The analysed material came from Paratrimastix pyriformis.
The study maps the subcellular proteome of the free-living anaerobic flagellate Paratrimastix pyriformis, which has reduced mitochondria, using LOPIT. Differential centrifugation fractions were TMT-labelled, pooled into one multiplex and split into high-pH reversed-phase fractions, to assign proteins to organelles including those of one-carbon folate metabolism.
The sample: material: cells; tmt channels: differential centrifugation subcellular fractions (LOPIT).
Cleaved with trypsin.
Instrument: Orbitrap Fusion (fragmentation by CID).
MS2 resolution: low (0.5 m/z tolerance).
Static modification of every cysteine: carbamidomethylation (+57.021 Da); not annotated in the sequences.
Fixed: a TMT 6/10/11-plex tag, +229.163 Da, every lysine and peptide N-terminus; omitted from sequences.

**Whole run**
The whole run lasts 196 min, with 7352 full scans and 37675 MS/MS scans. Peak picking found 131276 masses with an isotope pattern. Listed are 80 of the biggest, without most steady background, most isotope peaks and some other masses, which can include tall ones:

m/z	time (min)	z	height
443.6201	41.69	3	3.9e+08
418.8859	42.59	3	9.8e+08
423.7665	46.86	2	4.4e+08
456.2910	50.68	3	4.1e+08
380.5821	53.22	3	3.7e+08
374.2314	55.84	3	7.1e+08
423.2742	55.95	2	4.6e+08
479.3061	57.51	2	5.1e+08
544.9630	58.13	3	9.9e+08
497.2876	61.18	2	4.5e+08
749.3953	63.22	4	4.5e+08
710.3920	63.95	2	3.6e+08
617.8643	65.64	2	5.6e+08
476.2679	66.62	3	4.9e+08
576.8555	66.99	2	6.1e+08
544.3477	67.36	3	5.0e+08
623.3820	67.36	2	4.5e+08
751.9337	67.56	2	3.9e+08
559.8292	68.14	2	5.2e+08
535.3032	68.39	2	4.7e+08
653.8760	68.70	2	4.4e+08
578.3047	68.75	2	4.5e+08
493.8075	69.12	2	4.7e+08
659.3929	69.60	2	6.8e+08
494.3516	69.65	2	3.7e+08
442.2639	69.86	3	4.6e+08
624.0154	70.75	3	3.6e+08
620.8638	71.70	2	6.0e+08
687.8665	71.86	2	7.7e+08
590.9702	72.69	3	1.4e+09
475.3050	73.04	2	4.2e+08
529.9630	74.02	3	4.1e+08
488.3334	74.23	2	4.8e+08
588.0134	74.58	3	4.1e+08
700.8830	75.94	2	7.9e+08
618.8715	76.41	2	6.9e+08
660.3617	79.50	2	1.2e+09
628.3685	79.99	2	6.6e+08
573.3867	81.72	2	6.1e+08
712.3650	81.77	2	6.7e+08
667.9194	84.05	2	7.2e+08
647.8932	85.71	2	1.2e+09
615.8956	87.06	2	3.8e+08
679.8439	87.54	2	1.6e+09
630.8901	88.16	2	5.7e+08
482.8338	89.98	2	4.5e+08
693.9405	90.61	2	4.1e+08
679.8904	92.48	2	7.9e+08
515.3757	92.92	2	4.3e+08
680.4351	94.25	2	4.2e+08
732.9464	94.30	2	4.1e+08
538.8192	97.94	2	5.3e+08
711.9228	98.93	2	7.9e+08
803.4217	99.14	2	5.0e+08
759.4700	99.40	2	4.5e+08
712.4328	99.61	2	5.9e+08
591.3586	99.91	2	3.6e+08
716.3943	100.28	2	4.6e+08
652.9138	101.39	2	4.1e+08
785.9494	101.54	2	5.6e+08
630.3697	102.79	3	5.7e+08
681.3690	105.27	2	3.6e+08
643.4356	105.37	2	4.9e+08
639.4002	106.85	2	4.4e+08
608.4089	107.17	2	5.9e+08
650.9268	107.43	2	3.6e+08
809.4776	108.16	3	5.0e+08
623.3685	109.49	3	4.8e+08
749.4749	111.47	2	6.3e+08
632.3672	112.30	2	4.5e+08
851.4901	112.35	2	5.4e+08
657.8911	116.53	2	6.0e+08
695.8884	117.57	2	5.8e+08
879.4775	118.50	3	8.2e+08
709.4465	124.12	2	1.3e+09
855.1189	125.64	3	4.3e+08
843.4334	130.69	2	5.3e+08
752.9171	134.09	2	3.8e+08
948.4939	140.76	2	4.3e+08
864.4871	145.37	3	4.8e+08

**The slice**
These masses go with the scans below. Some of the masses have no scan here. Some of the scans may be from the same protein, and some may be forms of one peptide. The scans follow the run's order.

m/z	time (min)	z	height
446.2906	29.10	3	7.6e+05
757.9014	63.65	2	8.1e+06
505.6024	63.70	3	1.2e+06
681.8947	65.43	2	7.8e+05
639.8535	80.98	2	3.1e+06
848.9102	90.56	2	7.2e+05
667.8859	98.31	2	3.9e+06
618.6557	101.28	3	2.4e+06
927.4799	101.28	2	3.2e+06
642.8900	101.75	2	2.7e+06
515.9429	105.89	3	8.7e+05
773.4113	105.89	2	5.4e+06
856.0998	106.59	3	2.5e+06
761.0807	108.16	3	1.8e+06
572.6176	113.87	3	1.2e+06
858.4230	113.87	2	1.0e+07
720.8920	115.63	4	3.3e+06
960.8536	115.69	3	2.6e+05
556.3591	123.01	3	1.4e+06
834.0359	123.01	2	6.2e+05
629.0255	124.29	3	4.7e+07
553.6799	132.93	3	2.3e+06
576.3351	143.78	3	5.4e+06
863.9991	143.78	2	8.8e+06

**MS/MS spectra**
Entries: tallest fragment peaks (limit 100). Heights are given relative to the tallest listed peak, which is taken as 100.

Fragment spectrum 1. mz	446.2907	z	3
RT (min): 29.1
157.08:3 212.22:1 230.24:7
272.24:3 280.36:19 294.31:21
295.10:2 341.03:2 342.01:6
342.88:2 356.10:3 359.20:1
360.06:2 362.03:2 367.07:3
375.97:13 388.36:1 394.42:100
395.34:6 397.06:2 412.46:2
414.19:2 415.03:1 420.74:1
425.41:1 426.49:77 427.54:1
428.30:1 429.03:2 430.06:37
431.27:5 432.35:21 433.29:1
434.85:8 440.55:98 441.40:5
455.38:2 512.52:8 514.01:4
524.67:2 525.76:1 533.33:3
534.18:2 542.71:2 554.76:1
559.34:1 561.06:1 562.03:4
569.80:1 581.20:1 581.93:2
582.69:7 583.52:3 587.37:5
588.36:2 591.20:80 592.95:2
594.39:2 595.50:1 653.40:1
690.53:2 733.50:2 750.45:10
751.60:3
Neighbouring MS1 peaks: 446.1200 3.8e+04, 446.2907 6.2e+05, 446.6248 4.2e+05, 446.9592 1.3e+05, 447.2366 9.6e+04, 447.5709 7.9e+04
ID: KPPQRPR, probability 0.60
Source protein: peptidylprolyl isomerase (PAPYR_3419, A0ABQ8UMI2), if the peptide is right
Assigned peaks: {"y2": 272.24, "y6": 750.45, "y6^2+": 375.97, "b1": 587.37, "b1^2+": 294.31, "b4^2+": 455.38, "b5^2+": 533.33, "b6^2+": 581.93, "y1-H2O": 157.08, "parent-H2O^3+": 440.55, "b1 isotope": 588.36, "y6 isotope": 751.60}

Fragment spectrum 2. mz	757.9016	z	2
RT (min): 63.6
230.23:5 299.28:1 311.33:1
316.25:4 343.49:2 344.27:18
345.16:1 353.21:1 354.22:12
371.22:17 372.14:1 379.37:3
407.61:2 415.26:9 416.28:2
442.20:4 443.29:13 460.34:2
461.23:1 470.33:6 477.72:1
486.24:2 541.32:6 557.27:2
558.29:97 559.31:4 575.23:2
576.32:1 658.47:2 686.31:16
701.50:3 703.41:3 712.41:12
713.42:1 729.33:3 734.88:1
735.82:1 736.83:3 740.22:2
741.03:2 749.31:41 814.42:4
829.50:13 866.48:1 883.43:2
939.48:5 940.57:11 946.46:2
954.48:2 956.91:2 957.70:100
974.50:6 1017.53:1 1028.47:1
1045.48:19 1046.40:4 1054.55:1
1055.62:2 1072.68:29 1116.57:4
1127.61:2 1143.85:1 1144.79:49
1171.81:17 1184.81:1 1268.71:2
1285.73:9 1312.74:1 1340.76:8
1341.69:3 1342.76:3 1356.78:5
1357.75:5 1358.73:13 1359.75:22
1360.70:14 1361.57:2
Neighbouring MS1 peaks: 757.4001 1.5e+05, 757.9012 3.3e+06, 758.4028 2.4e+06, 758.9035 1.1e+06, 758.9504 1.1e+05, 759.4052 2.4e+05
ID: NVDQAGCAVPVR, probability 0.99
Source protein: peptidylprolyl isomerase (PAPYR_3419, A0ABQ8UMI2)
Assigned peaks: {"y3": 371.22, "y4": 470.33, "y6": 701.50, "y8": 829.50, "y9": 957.70, "y10": 1072.68, "y11": 1171.81, "b1": 344.27, "b2": 443.29, "b3": 558.29, "b4": 686.31, "b6": 814.42, "b7": 974.50, "b8": 1045.48, "b9": 1144.79, "b11": 1340.76, "y3-NH3": 354.22, "y9-H2O": 939.48, "y9-NH3": 940.57, "a1": 316.25, "a5": 729.33, "a9": 1116.57, "a2 or y8^2+": 415.26, "parent-H2O^2+": 749.31, "y3 isotope": 372.14, "b3 isotope": 559.31, "b8 isotope": 1046.40, "b11 isotope": 1341.69}

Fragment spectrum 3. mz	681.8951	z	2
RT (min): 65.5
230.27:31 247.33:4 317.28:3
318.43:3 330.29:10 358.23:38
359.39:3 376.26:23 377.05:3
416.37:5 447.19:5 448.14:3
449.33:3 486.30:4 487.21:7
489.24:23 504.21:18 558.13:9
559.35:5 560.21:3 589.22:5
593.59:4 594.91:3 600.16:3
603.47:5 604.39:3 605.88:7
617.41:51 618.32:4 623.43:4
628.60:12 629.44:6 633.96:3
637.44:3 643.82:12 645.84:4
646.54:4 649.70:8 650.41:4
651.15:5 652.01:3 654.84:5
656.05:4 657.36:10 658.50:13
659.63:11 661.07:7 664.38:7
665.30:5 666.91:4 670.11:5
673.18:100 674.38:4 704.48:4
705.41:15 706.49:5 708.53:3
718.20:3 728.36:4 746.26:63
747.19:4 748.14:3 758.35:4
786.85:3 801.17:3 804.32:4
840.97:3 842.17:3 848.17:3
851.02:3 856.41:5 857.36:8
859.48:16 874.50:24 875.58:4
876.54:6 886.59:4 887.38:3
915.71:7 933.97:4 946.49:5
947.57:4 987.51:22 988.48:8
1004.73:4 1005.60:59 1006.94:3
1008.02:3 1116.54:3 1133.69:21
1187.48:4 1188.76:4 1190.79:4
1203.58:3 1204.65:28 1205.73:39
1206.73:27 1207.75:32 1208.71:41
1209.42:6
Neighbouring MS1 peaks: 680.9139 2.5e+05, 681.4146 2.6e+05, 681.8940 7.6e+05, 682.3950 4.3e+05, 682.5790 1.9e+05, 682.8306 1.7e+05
ID: GGCLEIQK, probability 0.45
Source protein: RING-type domain-containing protein (PAPYR_9085, A0ABQ8U980), if the peptide is right
Assigned peaks: {"y1": 376.26, "y3": 617.41, "y5": 859.48, "b3": 504.21, "b7": 987.51, "y1-H2O": 358.23, "b5 or y4": 746.26, "parent-H2O^2+": 673.18, "y1-H2O isotope": 359.39, "y3 isotope": 618.32, "b7 isotope": 988.48}

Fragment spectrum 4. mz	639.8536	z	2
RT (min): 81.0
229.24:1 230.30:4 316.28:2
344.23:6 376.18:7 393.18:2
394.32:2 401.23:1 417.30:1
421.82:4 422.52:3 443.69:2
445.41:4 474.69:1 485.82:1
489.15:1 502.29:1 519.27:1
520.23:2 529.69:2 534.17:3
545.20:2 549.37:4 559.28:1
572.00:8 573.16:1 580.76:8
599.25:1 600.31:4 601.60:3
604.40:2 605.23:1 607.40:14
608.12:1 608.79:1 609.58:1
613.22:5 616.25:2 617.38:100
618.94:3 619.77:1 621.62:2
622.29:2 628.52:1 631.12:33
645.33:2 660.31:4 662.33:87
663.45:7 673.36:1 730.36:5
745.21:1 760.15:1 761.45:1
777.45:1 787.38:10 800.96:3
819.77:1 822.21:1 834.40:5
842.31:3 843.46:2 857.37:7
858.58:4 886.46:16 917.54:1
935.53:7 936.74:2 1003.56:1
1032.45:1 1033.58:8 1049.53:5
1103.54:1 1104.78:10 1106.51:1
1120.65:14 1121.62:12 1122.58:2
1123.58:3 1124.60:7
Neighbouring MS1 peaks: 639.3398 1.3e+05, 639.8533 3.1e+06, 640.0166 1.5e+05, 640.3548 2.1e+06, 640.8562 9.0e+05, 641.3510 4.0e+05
ID: NTGDIGVFAR, probability 0.99
Source protein: RING-type domain-containing protein (PAPYR_9085, A0ABQ8U980)
Assigned peaks: {"y5": 549.37, "y6": 662.33, "y8": 834.40, "y9": 935.53, "b1": 344.23, "b2": 445.41, "b4": 617.38, "b5": 730.36, "b6": 787.38, "b7": 886.46, "b8": 1033.58, "b9": 1104.78, "y3-NH3": 376.18, "b4-NH3": 600.31, "parent-H2O^2+": 631.12, "y6 isotope": 663.45}

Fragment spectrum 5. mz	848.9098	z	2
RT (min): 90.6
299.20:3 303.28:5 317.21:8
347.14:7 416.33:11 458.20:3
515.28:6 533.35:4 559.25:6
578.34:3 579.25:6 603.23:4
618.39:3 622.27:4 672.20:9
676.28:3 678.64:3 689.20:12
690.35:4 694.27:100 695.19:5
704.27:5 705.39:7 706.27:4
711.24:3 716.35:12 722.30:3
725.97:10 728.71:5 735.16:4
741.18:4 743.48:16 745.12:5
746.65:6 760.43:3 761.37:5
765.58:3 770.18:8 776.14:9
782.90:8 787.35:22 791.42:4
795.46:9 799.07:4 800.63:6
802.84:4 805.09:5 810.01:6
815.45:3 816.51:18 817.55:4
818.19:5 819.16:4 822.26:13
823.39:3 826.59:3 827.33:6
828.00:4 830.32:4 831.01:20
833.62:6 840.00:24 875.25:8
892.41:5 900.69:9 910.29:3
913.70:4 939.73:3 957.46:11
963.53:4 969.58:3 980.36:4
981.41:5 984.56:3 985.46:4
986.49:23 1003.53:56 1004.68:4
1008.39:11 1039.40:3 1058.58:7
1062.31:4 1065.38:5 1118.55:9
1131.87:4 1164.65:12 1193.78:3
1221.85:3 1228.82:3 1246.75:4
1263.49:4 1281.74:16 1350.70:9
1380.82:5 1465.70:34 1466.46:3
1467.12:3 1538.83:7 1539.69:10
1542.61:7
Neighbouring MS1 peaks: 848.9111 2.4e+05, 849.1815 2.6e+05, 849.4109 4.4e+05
ID: SVYDQWGVGEDGR, probability 0.99
Source protein: RING-type domain-containing protein (PAPYR_9085, A0ABQ8U980)
Assigned peaks: {"y3": 347.14, "y5": 533.35, "y7": 689.20, "y9": 1003.53, "y10": 1118.55, "y11": 1281.74, "b1": 317.21, "b2": 416.33, "b4": 694.27, "b8": 1164.65, "b10": 1350.70, "b11": 1465.70, "y5-H2O": 515.28, "y9-H2O": 985.46, "y9-NH3": 986.49, "y11-H2O": 1263.49, "parent-H2O^2+": 840.00, "y7 isotope": 690.35, "b4 isotope": 695.19, "y9 isotope": 1004.68}

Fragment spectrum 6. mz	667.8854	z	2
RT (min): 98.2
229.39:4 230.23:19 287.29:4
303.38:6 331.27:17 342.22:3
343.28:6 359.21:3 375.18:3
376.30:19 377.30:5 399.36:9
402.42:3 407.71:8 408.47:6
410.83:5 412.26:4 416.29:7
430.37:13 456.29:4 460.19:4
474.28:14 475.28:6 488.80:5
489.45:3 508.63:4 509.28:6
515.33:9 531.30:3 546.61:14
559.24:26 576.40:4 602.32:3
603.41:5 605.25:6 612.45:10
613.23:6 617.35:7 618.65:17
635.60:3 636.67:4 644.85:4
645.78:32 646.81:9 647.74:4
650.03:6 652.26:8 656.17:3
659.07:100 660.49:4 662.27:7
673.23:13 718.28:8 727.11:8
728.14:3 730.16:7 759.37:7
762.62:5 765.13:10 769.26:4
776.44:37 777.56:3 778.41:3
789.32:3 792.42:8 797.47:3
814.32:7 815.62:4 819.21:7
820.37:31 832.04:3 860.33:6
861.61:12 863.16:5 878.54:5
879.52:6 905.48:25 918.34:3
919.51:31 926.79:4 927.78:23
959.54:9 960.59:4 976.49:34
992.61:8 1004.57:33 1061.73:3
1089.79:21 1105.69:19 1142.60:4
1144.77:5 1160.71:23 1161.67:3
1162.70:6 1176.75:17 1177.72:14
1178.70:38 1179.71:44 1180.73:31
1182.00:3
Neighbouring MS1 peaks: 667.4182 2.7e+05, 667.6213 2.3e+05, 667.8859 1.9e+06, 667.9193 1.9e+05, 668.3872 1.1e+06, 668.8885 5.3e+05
ID: TVENFVGLAR, probability 0.99
Source protein: peptidylprolyl isomerase (PAPYR_3419, A0ABQ8UMI2)
Assigned peaks: {"y3": 359.21, "y4": 416.29, "y5": 515.33, "y7": 776.44, "y8": 905.48, "y9": 1004.57, "b1": 331.27, "b2": 430.37, "b3": 559.24, "b4": 673.23, "b5": 820.37, "b6": 919.51, "b7": 976.49, "b8": 1089.79, "b9": 1160.71, "y3-NH3": 342.22, "y4-NH3": 399.36, "y7-NH3": 759.37, "b2-H2O": 412.26, "b7-NH3": 959.54, "b9-H2O": 1142.60, "a2": 402.42, "a3": 531.30, "parent-H2O^2+": 659.07, "y7 isotope": 777.56, "b7-NH3 isotope": 960.59, "b9 isotope": 1161.67}

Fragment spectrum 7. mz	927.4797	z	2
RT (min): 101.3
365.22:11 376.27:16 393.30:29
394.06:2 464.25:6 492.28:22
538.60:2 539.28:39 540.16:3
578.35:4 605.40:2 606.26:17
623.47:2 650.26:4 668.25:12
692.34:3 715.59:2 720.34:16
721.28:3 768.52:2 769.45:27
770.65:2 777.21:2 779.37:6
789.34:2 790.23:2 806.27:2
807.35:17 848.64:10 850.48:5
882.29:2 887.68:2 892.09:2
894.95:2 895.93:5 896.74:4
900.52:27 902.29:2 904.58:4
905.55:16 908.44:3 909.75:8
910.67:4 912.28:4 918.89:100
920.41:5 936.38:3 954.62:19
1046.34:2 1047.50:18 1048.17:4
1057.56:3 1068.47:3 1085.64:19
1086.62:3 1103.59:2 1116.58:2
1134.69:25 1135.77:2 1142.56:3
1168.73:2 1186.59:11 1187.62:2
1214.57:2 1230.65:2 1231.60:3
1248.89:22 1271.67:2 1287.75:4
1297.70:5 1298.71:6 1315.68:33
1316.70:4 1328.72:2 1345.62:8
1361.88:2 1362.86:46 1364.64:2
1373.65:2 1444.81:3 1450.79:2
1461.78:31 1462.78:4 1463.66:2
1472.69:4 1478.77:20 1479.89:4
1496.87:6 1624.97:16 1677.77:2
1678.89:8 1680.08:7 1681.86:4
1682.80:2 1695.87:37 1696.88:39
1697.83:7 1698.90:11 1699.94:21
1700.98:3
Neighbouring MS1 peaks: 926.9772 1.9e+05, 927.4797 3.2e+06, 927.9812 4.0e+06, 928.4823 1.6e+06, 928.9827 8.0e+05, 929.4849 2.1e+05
ID: YVNNSFMTEYK, probability 0.99
Source protein: Ras-related protein Rab-32 (PAPYR_10759, A0ABQ8U575)
Assigned peaks: {"y1": 376.27, "y2": 539.28, "y3": 668.25, "y4": 769.45, "y5": 900.52, "y6": 1047.50, "y7": 1134.69, "y8": 1248.89, "y9": 1362.86, "y10": 1461.78, "b1": 393.30, "b2": 492.28, "b3": 606.26, "b4": 720.34, "b5": 807.35, "b6": 954.62, "b7": 1085.64, "b8": 1186.59, "b9": 1315.68, "b10": 1478.77, "y7-H2O": 1116.58, "y8-NH3": 1231.60, "y9-NH3": 1345.62, "y10-NH3": 1444.81, "b5-H2O": 789.34, "b6-H2O": 936.38, "b7-NH3": 1068.47, "b9-H2O": 1297.70, "b9-NH3": 1298.71, "a1": 365.22, "a2": 464.25, "a3": 578.35, "a4": 692.34, "a7": 1057.56, "a9": 1287.75, "parent-H2O^2+": 918.89, "y2 isotope": 540.16, "b4 isotope": 721.28, "b7 isotope": 1086.62, "y7 isotope": 1135.77, "b8 isotope": 1187.62, "b9 isotope": 1316.70, "y10 isotope": 1462.78, "b10 isotope": 1479.89}

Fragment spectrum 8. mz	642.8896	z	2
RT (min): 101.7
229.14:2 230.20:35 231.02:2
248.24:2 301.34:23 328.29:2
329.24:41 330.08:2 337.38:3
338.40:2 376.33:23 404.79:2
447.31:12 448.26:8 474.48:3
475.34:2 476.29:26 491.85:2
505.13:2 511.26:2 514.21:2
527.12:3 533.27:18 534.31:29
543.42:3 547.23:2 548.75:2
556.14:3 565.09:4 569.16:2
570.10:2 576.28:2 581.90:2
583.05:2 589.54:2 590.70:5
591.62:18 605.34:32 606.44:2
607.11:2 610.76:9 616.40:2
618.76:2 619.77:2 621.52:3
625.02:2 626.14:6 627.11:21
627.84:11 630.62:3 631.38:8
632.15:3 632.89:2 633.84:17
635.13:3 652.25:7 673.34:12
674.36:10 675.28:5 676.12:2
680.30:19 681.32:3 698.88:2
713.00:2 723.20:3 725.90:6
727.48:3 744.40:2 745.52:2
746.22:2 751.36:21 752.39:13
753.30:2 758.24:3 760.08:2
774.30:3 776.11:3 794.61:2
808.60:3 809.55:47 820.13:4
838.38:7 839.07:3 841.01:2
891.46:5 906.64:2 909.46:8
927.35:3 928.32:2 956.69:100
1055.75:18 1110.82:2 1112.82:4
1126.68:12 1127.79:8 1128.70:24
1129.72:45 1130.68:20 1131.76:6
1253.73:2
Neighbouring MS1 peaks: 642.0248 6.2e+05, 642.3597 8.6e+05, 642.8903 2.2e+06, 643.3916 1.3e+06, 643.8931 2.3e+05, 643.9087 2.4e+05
ID: VFGFASAK, probability 0.99
Source protein: peptidylprolyl isomerase (PAPYR_3419, A0ABQ8UMI2)
Assigned peaks: {"y1": 376.33, "y2": 447.31, "y3": 534.31, "y4": 605.34, "y5": 752.39, "y6": 809.55, "y7": 956.69, "b1": 329.24, "b2": 476.29, "b3": 533.27, "b4": 680.30, "b5": 751.36, "b6": 838.38, "b7": 909.46, "b7-H2O": 891.46, "a1": 301.34, "parent-H2O^2+": 633.84, "y4 isotope": 606.44, "b4 isotope": 681.32, "y5 isotope": 753.30}

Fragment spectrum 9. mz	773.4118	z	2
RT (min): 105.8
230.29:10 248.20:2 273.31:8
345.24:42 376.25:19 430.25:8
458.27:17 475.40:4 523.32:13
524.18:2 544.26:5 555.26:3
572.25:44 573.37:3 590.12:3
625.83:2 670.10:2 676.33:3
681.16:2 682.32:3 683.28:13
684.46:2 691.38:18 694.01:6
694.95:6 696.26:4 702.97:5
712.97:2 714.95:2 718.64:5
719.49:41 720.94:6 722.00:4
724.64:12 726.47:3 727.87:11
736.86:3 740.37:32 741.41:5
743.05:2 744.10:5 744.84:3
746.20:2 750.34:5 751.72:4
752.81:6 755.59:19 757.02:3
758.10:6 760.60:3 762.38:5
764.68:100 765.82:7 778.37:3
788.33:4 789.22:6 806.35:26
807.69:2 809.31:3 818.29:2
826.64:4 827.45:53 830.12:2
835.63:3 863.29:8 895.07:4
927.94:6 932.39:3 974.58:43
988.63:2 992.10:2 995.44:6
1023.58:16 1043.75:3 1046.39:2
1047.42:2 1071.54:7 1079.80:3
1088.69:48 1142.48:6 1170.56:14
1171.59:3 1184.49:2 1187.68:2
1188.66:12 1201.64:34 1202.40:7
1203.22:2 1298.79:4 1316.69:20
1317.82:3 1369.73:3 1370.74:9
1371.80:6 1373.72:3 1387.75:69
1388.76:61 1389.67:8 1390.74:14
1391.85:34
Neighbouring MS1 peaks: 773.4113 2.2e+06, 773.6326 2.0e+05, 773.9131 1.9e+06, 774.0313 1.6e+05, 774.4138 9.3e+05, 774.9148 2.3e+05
ID: DLNFSGCFK, probability 0.99
Source protein: Ras-related protein Rab-32 (PAPYR_10759, A0ABQ8U575)
Assigned peaks: {"y1": 376.25, "y2": 523.32, "y3": 683.28, "y4": 740.37, "y5": 827.45, "y6": 974.58, "y7": 1088.69, "y8": 1201.64, "b1": 345.24, "b2": 458.27, "b3": 572.25, "b4": 719.49, "b5": 806.35, "b7": 1023.58, "b8": 1170.56, "y7-NH3": 1071.54, "b3-NH3": 555.26, "a2": 430.25, "a3": 544.26, "a4": 691.38, "parent-H2O^2+": 764.68, "y2 isotope": 524.18, "b3 isotope": 573.37, "y3 isotope": 684.46, "y4 isotope": 741.41, "b8 isotope": 1171.59}

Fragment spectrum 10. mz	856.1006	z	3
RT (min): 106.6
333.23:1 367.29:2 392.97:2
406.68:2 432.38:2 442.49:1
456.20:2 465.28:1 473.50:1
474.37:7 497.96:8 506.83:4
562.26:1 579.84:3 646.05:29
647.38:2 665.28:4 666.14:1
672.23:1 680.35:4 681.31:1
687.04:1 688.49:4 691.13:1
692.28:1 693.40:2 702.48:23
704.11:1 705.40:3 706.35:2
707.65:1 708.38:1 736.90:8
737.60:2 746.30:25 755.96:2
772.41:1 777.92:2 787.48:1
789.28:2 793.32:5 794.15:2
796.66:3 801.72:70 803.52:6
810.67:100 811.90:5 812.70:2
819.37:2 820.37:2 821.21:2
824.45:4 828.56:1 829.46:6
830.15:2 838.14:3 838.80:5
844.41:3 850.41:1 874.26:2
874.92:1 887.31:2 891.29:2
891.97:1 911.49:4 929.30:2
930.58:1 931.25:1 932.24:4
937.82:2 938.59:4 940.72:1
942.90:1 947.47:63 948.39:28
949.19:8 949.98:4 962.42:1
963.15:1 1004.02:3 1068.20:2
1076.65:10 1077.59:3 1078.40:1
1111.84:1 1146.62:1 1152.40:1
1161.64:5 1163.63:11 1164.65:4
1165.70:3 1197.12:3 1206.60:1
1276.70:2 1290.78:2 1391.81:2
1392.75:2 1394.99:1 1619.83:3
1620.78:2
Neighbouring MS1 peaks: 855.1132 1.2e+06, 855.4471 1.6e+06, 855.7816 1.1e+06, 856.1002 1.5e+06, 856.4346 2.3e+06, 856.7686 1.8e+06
ID: HAVGAFVTYDLSEPGTMESVAR, probability 0.99
Source protein: Ras-related protein Rab-32 (PAPYR_10759, A0ABQ8U575)
Assigned peaks: {"y7": 793.32, "y9": 947.47, "y9^2+": 474.37, "y10": 1076.65, "y11": 1163.63, "b5": 665.28, "b7": 911.49, "b8^2+": 506.83, "b10^2+": 646.05, "b11^2+": 702.48, "b12^2+": 746.30, "b13": 1619.83, "b13^2+": 810.67, "y15-H2O^2+": 819.37, "b11-H2O^2+": 693.40, "b12-H2O^2+": 736.90, "b13-H2O^2+": 801.72, "b5 isotope": 666.14, "y7 isotope": 794.15, "y9 isotope": 948.39, "y10 isotope": 1077.59, "y11 isotope": 1164.65, "b13 isotope": 1620.78}

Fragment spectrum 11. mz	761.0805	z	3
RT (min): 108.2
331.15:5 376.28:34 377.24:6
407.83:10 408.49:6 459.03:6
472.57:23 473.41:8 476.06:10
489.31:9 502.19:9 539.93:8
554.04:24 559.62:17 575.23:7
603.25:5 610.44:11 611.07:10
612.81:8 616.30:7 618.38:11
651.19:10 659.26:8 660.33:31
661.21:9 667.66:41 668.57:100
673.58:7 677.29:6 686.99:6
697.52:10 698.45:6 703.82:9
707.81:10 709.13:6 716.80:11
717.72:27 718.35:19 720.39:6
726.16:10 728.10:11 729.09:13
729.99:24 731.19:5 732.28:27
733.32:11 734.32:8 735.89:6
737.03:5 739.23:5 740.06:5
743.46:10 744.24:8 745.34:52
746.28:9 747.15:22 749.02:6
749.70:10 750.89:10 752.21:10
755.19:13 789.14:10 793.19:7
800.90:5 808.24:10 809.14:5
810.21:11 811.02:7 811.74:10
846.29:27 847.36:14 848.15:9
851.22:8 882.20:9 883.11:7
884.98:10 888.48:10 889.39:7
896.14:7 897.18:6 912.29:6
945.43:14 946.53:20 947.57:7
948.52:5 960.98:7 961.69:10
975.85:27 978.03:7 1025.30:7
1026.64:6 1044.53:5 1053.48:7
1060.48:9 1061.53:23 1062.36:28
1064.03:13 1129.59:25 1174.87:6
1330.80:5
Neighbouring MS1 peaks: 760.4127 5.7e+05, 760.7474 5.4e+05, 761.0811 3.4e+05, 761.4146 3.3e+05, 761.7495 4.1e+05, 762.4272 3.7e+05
ID: KLNEYLDVWGNEQGR at M+2, probability 0.99
Source protein: RING-type domain-containing protein (PAPYR_9085, A0ABQ8U980)
Assigned peaks: {"y4": 489.31, "y5": 603.25, "y6": 660.33, "y7": 846.29, "y8": 945.43, "y9": 1060.48, "b3^2+": 407.83, "b4^2+": 472.57, "b5^2+": 554.04, "b6^2+": 610.44, "b7^2+": 667.66, "b8^2+": 717.72, "b11^2+": 896.14, "y6 isotope": 661.21, "y7 isotope": 847.36}

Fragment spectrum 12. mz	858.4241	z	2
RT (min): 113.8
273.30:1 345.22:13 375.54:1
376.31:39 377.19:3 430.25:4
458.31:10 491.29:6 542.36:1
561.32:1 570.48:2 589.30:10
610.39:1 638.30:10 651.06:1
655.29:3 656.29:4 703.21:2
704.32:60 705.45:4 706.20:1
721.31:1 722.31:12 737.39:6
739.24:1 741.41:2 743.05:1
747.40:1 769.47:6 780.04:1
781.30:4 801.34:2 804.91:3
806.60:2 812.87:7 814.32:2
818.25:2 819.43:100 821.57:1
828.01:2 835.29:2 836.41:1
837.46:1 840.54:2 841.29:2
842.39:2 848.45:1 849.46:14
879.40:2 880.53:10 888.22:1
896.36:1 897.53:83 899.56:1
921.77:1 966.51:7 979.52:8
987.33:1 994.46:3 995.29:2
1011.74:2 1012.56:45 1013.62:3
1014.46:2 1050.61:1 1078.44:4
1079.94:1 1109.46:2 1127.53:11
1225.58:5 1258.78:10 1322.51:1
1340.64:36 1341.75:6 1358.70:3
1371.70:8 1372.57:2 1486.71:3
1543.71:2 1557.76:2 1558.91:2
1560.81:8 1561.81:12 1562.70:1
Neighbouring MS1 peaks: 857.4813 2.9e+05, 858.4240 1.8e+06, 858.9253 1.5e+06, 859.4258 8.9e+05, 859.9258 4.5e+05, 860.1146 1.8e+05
ID: DIMDN[Deamidated]CVFDK, probability 0.99
Source protein: peptidylprolyl isomerase (PAPYR_3419, A0ABQ8UMI2)
Assigned peaks: {"y1": 376.31, "y2": 491.29, "y3": 638.30, "y4": 737.39, "y5": 897.53, "y6": 1012.56, "y7": 1127.53, "y8": 1258.78, "y9": 1371.70, "b1": 345.22, "b2": 458.31, "b3": 589.30, "b4": 704.32, "b5": 819.43, "b6": 979.52, "b7": 1078.44, "b8": 1225.58, "b9": 1340.64, "y5-H2O": 879.40, "y5-NH3": 880.53, "y6-H2O": 994.46, "a2": 430.25, "parent-H2O^2+": 849.46, "y1 isotope": 377.19, "b4 isotope": 705.45, "y6-H2O isotope": 995.29, "y6 isotope": 1013.62, "b9 isotope": 1341.75, "y9 isotope": 1372.57}

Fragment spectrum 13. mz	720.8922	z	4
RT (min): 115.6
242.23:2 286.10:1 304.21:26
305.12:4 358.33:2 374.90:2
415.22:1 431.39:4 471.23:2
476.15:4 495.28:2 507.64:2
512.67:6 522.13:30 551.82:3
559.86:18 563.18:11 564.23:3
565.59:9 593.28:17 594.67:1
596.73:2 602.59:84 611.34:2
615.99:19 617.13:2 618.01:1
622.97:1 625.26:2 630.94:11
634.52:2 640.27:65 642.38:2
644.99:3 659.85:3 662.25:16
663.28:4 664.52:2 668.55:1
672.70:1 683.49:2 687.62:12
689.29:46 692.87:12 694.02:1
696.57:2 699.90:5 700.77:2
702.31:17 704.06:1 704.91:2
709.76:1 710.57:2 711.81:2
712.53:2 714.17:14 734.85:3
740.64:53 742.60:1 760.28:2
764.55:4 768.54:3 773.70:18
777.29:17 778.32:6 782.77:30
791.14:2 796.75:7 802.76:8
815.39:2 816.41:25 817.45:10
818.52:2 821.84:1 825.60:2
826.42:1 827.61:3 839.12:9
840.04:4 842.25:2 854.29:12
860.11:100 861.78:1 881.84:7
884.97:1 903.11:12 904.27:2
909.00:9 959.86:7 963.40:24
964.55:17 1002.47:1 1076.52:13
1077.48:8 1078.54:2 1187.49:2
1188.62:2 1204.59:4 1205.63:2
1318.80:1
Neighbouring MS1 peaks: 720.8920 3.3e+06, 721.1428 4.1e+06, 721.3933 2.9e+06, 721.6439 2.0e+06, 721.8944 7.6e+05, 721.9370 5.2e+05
ID: QIMVDGKPVHLQLWDVSGDER, probability 0.99
Source protein: Ras-related protein Rab-32 (PAPYR_10759, A0ABQ8U575)
Assigned peaks: {"y2": 304.21, "y4": 476.15, "y5": 563.18, "y6": 662.25, "y7": 777.29, "y8": 963.40, "y9": 1076.52, "y10": 1204.59, "y16^3+": 689.29, "b2": 471.23, "b5": 816.41, "b7^2+": 615.99, "b9^2+": 714.17, "b10^2+": 782.77, "b10^3+": 522.13, "b11^2+": 839.12, "b11^3+": 559.86, "b13^3+": 640.27, "b14^3+": 702.31, "b15^3+": 740.64, "b19^3+": 860.11, "y10-NH3": 1187.49, "y13-H2O^2+": 768.54, "b12^3+ or y10^2+": 602.59, "b16^3+ or b10-H2O^2+": 773.70, "b12^2+ or b20^3+": 903.11, "y5 isotope": 564.23, "y6 isotope": 663.28, "y7 isotope": 778.32, "b5 isotope": 817.45, "y8 isotope": 964.55, "y9 isotope": 1077.48, "y10-NH3 isotope": 1188.62}

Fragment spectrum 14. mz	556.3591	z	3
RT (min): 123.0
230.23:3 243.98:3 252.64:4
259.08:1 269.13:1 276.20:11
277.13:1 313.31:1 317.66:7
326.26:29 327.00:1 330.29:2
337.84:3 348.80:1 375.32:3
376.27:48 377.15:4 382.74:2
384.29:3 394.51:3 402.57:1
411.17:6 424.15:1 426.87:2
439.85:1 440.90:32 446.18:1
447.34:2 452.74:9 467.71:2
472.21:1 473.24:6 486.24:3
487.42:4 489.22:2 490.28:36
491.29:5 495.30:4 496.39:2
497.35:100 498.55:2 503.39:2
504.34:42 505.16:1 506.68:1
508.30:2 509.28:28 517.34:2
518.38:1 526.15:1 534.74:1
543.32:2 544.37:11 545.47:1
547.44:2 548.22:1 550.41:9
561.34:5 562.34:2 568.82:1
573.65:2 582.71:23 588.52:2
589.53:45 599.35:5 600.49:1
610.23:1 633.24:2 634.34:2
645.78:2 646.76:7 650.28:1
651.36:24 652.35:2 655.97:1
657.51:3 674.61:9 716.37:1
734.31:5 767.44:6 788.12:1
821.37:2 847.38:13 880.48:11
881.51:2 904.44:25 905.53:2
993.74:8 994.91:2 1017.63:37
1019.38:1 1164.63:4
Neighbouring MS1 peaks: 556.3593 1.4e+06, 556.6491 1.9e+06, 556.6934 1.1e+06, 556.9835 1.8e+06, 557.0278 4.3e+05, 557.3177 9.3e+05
ID: AGQIPAILLANK, probability 0.99
Source protein: Ras-related protein Rab-32 (PAPYR_10759, A0ABQ8U575)
Assigned peaks: {"y1": 376.27, "y2": 490.28, "y3": 561.34, "y4": 674.61, "y4^2+": 337.84, "b3": 486.24, "b4": 599.35, "b6": 767.44, "b6^2+": 384.29, "b7": 880.48, "b7^2+": 440.90, "b8": 993.74, "b8^2+": 497.35, "b10^2+": 589.53, "y2-NH3": 473.24, "y3-NH3": 544.37, "b6-H2O^2+": 375.32, "parent-H2O^3+": 550.41, "y1 isotope": 377.15, "y2 isotope": 491.29, "y3-NH3 isotope": 545.47, "y3 isotope": 562.34, "b4 isotope": 600.49, "b7 isotope": 881.51, "b8 isotope": 994.91}

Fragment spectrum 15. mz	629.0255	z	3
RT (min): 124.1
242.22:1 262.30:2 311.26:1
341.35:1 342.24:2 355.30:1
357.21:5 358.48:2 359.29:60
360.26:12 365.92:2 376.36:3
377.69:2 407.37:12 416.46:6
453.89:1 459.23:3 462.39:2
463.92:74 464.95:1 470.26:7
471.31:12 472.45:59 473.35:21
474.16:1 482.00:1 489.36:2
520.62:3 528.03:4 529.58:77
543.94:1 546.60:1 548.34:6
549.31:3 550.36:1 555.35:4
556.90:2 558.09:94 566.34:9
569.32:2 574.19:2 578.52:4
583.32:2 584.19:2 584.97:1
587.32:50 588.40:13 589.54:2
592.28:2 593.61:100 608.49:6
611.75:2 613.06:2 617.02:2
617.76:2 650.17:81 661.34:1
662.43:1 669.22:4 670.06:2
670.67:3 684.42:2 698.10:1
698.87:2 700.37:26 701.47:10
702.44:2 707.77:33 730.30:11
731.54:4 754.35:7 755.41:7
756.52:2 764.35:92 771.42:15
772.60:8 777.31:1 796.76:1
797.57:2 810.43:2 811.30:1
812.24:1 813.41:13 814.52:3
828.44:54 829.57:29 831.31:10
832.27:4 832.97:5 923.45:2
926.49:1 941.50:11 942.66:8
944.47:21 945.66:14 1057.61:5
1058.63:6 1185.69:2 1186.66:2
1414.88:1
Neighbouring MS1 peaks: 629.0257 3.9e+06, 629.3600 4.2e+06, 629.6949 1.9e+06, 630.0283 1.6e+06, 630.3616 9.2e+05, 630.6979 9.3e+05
ID: unassigned

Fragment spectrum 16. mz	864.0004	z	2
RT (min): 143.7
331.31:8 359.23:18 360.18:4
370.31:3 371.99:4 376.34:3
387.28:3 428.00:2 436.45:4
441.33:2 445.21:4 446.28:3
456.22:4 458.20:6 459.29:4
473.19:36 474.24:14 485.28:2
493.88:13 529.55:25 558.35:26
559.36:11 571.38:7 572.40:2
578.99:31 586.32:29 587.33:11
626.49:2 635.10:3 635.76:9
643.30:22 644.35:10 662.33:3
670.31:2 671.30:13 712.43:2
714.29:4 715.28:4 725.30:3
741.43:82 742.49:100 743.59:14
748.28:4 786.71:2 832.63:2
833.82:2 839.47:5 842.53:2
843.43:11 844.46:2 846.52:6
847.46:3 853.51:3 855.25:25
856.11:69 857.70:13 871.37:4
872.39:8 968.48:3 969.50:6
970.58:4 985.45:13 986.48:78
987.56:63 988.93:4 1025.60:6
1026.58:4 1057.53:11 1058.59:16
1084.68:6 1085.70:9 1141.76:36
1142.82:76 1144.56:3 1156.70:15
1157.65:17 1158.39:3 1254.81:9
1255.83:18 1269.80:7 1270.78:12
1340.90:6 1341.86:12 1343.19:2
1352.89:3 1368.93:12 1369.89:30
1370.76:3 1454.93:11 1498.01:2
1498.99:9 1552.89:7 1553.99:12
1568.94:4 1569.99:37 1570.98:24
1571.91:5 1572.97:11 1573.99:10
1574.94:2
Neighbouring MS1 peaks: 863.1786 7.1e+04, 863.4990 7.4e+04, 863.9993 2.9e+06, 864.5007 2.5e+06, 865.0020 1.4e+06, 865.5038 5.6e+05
ID: ENIGVEDAVLALVR, probability 0.99
Source protein: Ras-related protein Rab-32 (PAPYR_10759, A0ABQ8U575)
Assigned peaks: {"y3": 387.28, "y4": 458.20, "y5": 571.38, "y6": 670.31, "y7": 741.43, "y9": 985.45, "y10": 1084.68, "y11": 1141.76, "y12": 1254.81, "y13": 1368.93, "b1": 359.23, "b2": 473.19, "b3": 586.32, "b4": 643.30, "b5": 742.49, "b6": 871.37, "b7": 986.48, "b8": 1057.53, "b9": 1156.70, "b10": 1269.80, "b11": 1340.90, "b13": 1552.89, "y3-NH3": 370.31, "y4-NH3": 441.33, "y8-NH3": 839.47, "b2-NH3": 456.22, "b5-NH3": 725.30, "b6-H2O": 853.51, "b7-NH3": 969.50, "a1": 331.31, "a2": 445.21, "a3": 558.35, "a5": 714.29, "a6": 843.43, "parent-H2O^2+": 855.25, "b1 isotope": 360.18, "b2 isotope": 474.24, "y5 isotope": 572.40, "b3 isotope": 587.33, "b4 isotope": 644.35, "b5 isotope": 743.59, "b7-NH3 isotope": 970.58, "b7 isotope": 987.56}

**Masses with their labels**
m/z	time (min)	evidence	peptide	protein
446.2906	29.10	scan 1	KPPQRPR (uncertain)	peptidylprolyl isomerase (A0ABQ8UMI2), if the peptide is right
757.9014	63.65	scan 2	NVDQAGCAVPVR	peptidylprolyl isomerase (A0ABQ8UMI2)
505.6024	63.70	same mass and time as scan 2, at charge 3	NVDQAGCAVPVR	peptidylprolyl isomerase (A0ABQ8UMI2)
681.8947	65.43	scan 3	GGCLEIQK (only a guess)	RING-type domain-containing protein (A0ABQ8U980), if the peptide is right
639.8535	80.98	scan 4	NTGDIGVFAR	RING-type domain-containing protein (A0ABQ8U980)
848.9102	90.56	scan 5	SVYDQWGVGEDGR	RING-type domain-containing protein (A0ABQ8U980)
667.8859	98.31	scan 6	TVENFVGLAR	peptidylprolyl isomerase (A0ABQ8UMI2)
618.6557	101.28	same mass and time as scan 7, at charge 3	YVNNSFMTEYK	Ras-related protein Rab-32 (A0ABQ8U575)
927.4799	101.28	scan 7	YVNNSFMTEYK	Ras-related protein Rab-32 (A0ABQ8U575)
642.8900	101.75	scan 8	VFGFASAK	peptidylprolyl isomerase (A0ABQ8UMI2)
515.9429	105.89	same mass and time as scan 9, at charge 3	DLNFSGCFK	Ras-related protein Rab-32 (A0ABQ8U575)
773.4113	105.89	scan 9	DLNFSGCFK	Ras-related protein Rab-32 (A0ABQ8U575)
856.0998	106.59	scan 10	HAVGAFVTYDLSEPGTMESVAR	Ras-related protein Rab-32 (A0ABQ8U575)
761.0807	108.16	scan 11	KLNEYLDVWGNEQGR at M+2	RING-type domain-containing protein (A0ABQ8U980)
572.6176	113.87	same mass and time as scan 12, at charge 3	DIMDN[Deamidated]CVFDK	peptidylprolyl isomerase (A0ABQ8UMI2)
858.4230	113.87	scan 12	DIMDN[Deamidated]CVFDK	peptidylprolyl isomerase (A0ABQ8UMI2)
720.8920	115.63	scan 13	QIMVDGKPVHLQLWDVSGDER	Ras-related protein Rab-32 (A0ABQ8U575)
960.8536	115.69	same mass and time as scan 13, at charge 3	QIMVDGKPVHLQLWDVSGDER	Ras-related protein Rab-32 (A0ABQ8U575)
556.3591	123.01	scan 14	AGQIPAILLANK	Ras-related protein Rab-32 (A0ABQ8U575)
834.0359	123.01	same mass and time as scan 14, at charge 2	AGQIPAILLANK	Ras-related protein Rab-32 (A0ABQ8U575)
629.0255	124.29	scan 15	unknown	-
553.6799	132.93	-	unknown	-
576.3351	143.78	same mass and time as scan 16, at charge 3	ENIGVEDAVLALVR	Ras-related protein Rab-32 (A0ABQ8U575)
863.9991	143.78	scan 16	ENIGVEDAVLALVR	Ras-related protein Rab-32 (A0ABQ8U575)

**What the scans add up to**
- Scans 2, 6, 8 and 12: 4 peptides of peptidylprolyl isomerase (PAPYR_3419, A0ABQ8UMI2). These scans cover residues 248-259, 353-360, 558-567 and 802-811 of its 893 residues. Scan 1 may belong here too.
- Scans 4, 5 and 11: 3 peptides of RING-type domain-containing protein (PAPYR_9085, A0ABQ8U980). These scans cover residues 128-142 and 188-210 of its 582 residues. Scan 3 may belong here too.
- Scans 7, 9, 10, 13, 14 and 16: 6 peptides of Ras-related protein Rab-32 (PAPYR_10759, A0ABQ8U575). These scans cover residues 33-43, 54-74, 85-106, 115-126, 143-151 and 156-169 of its 298 residues.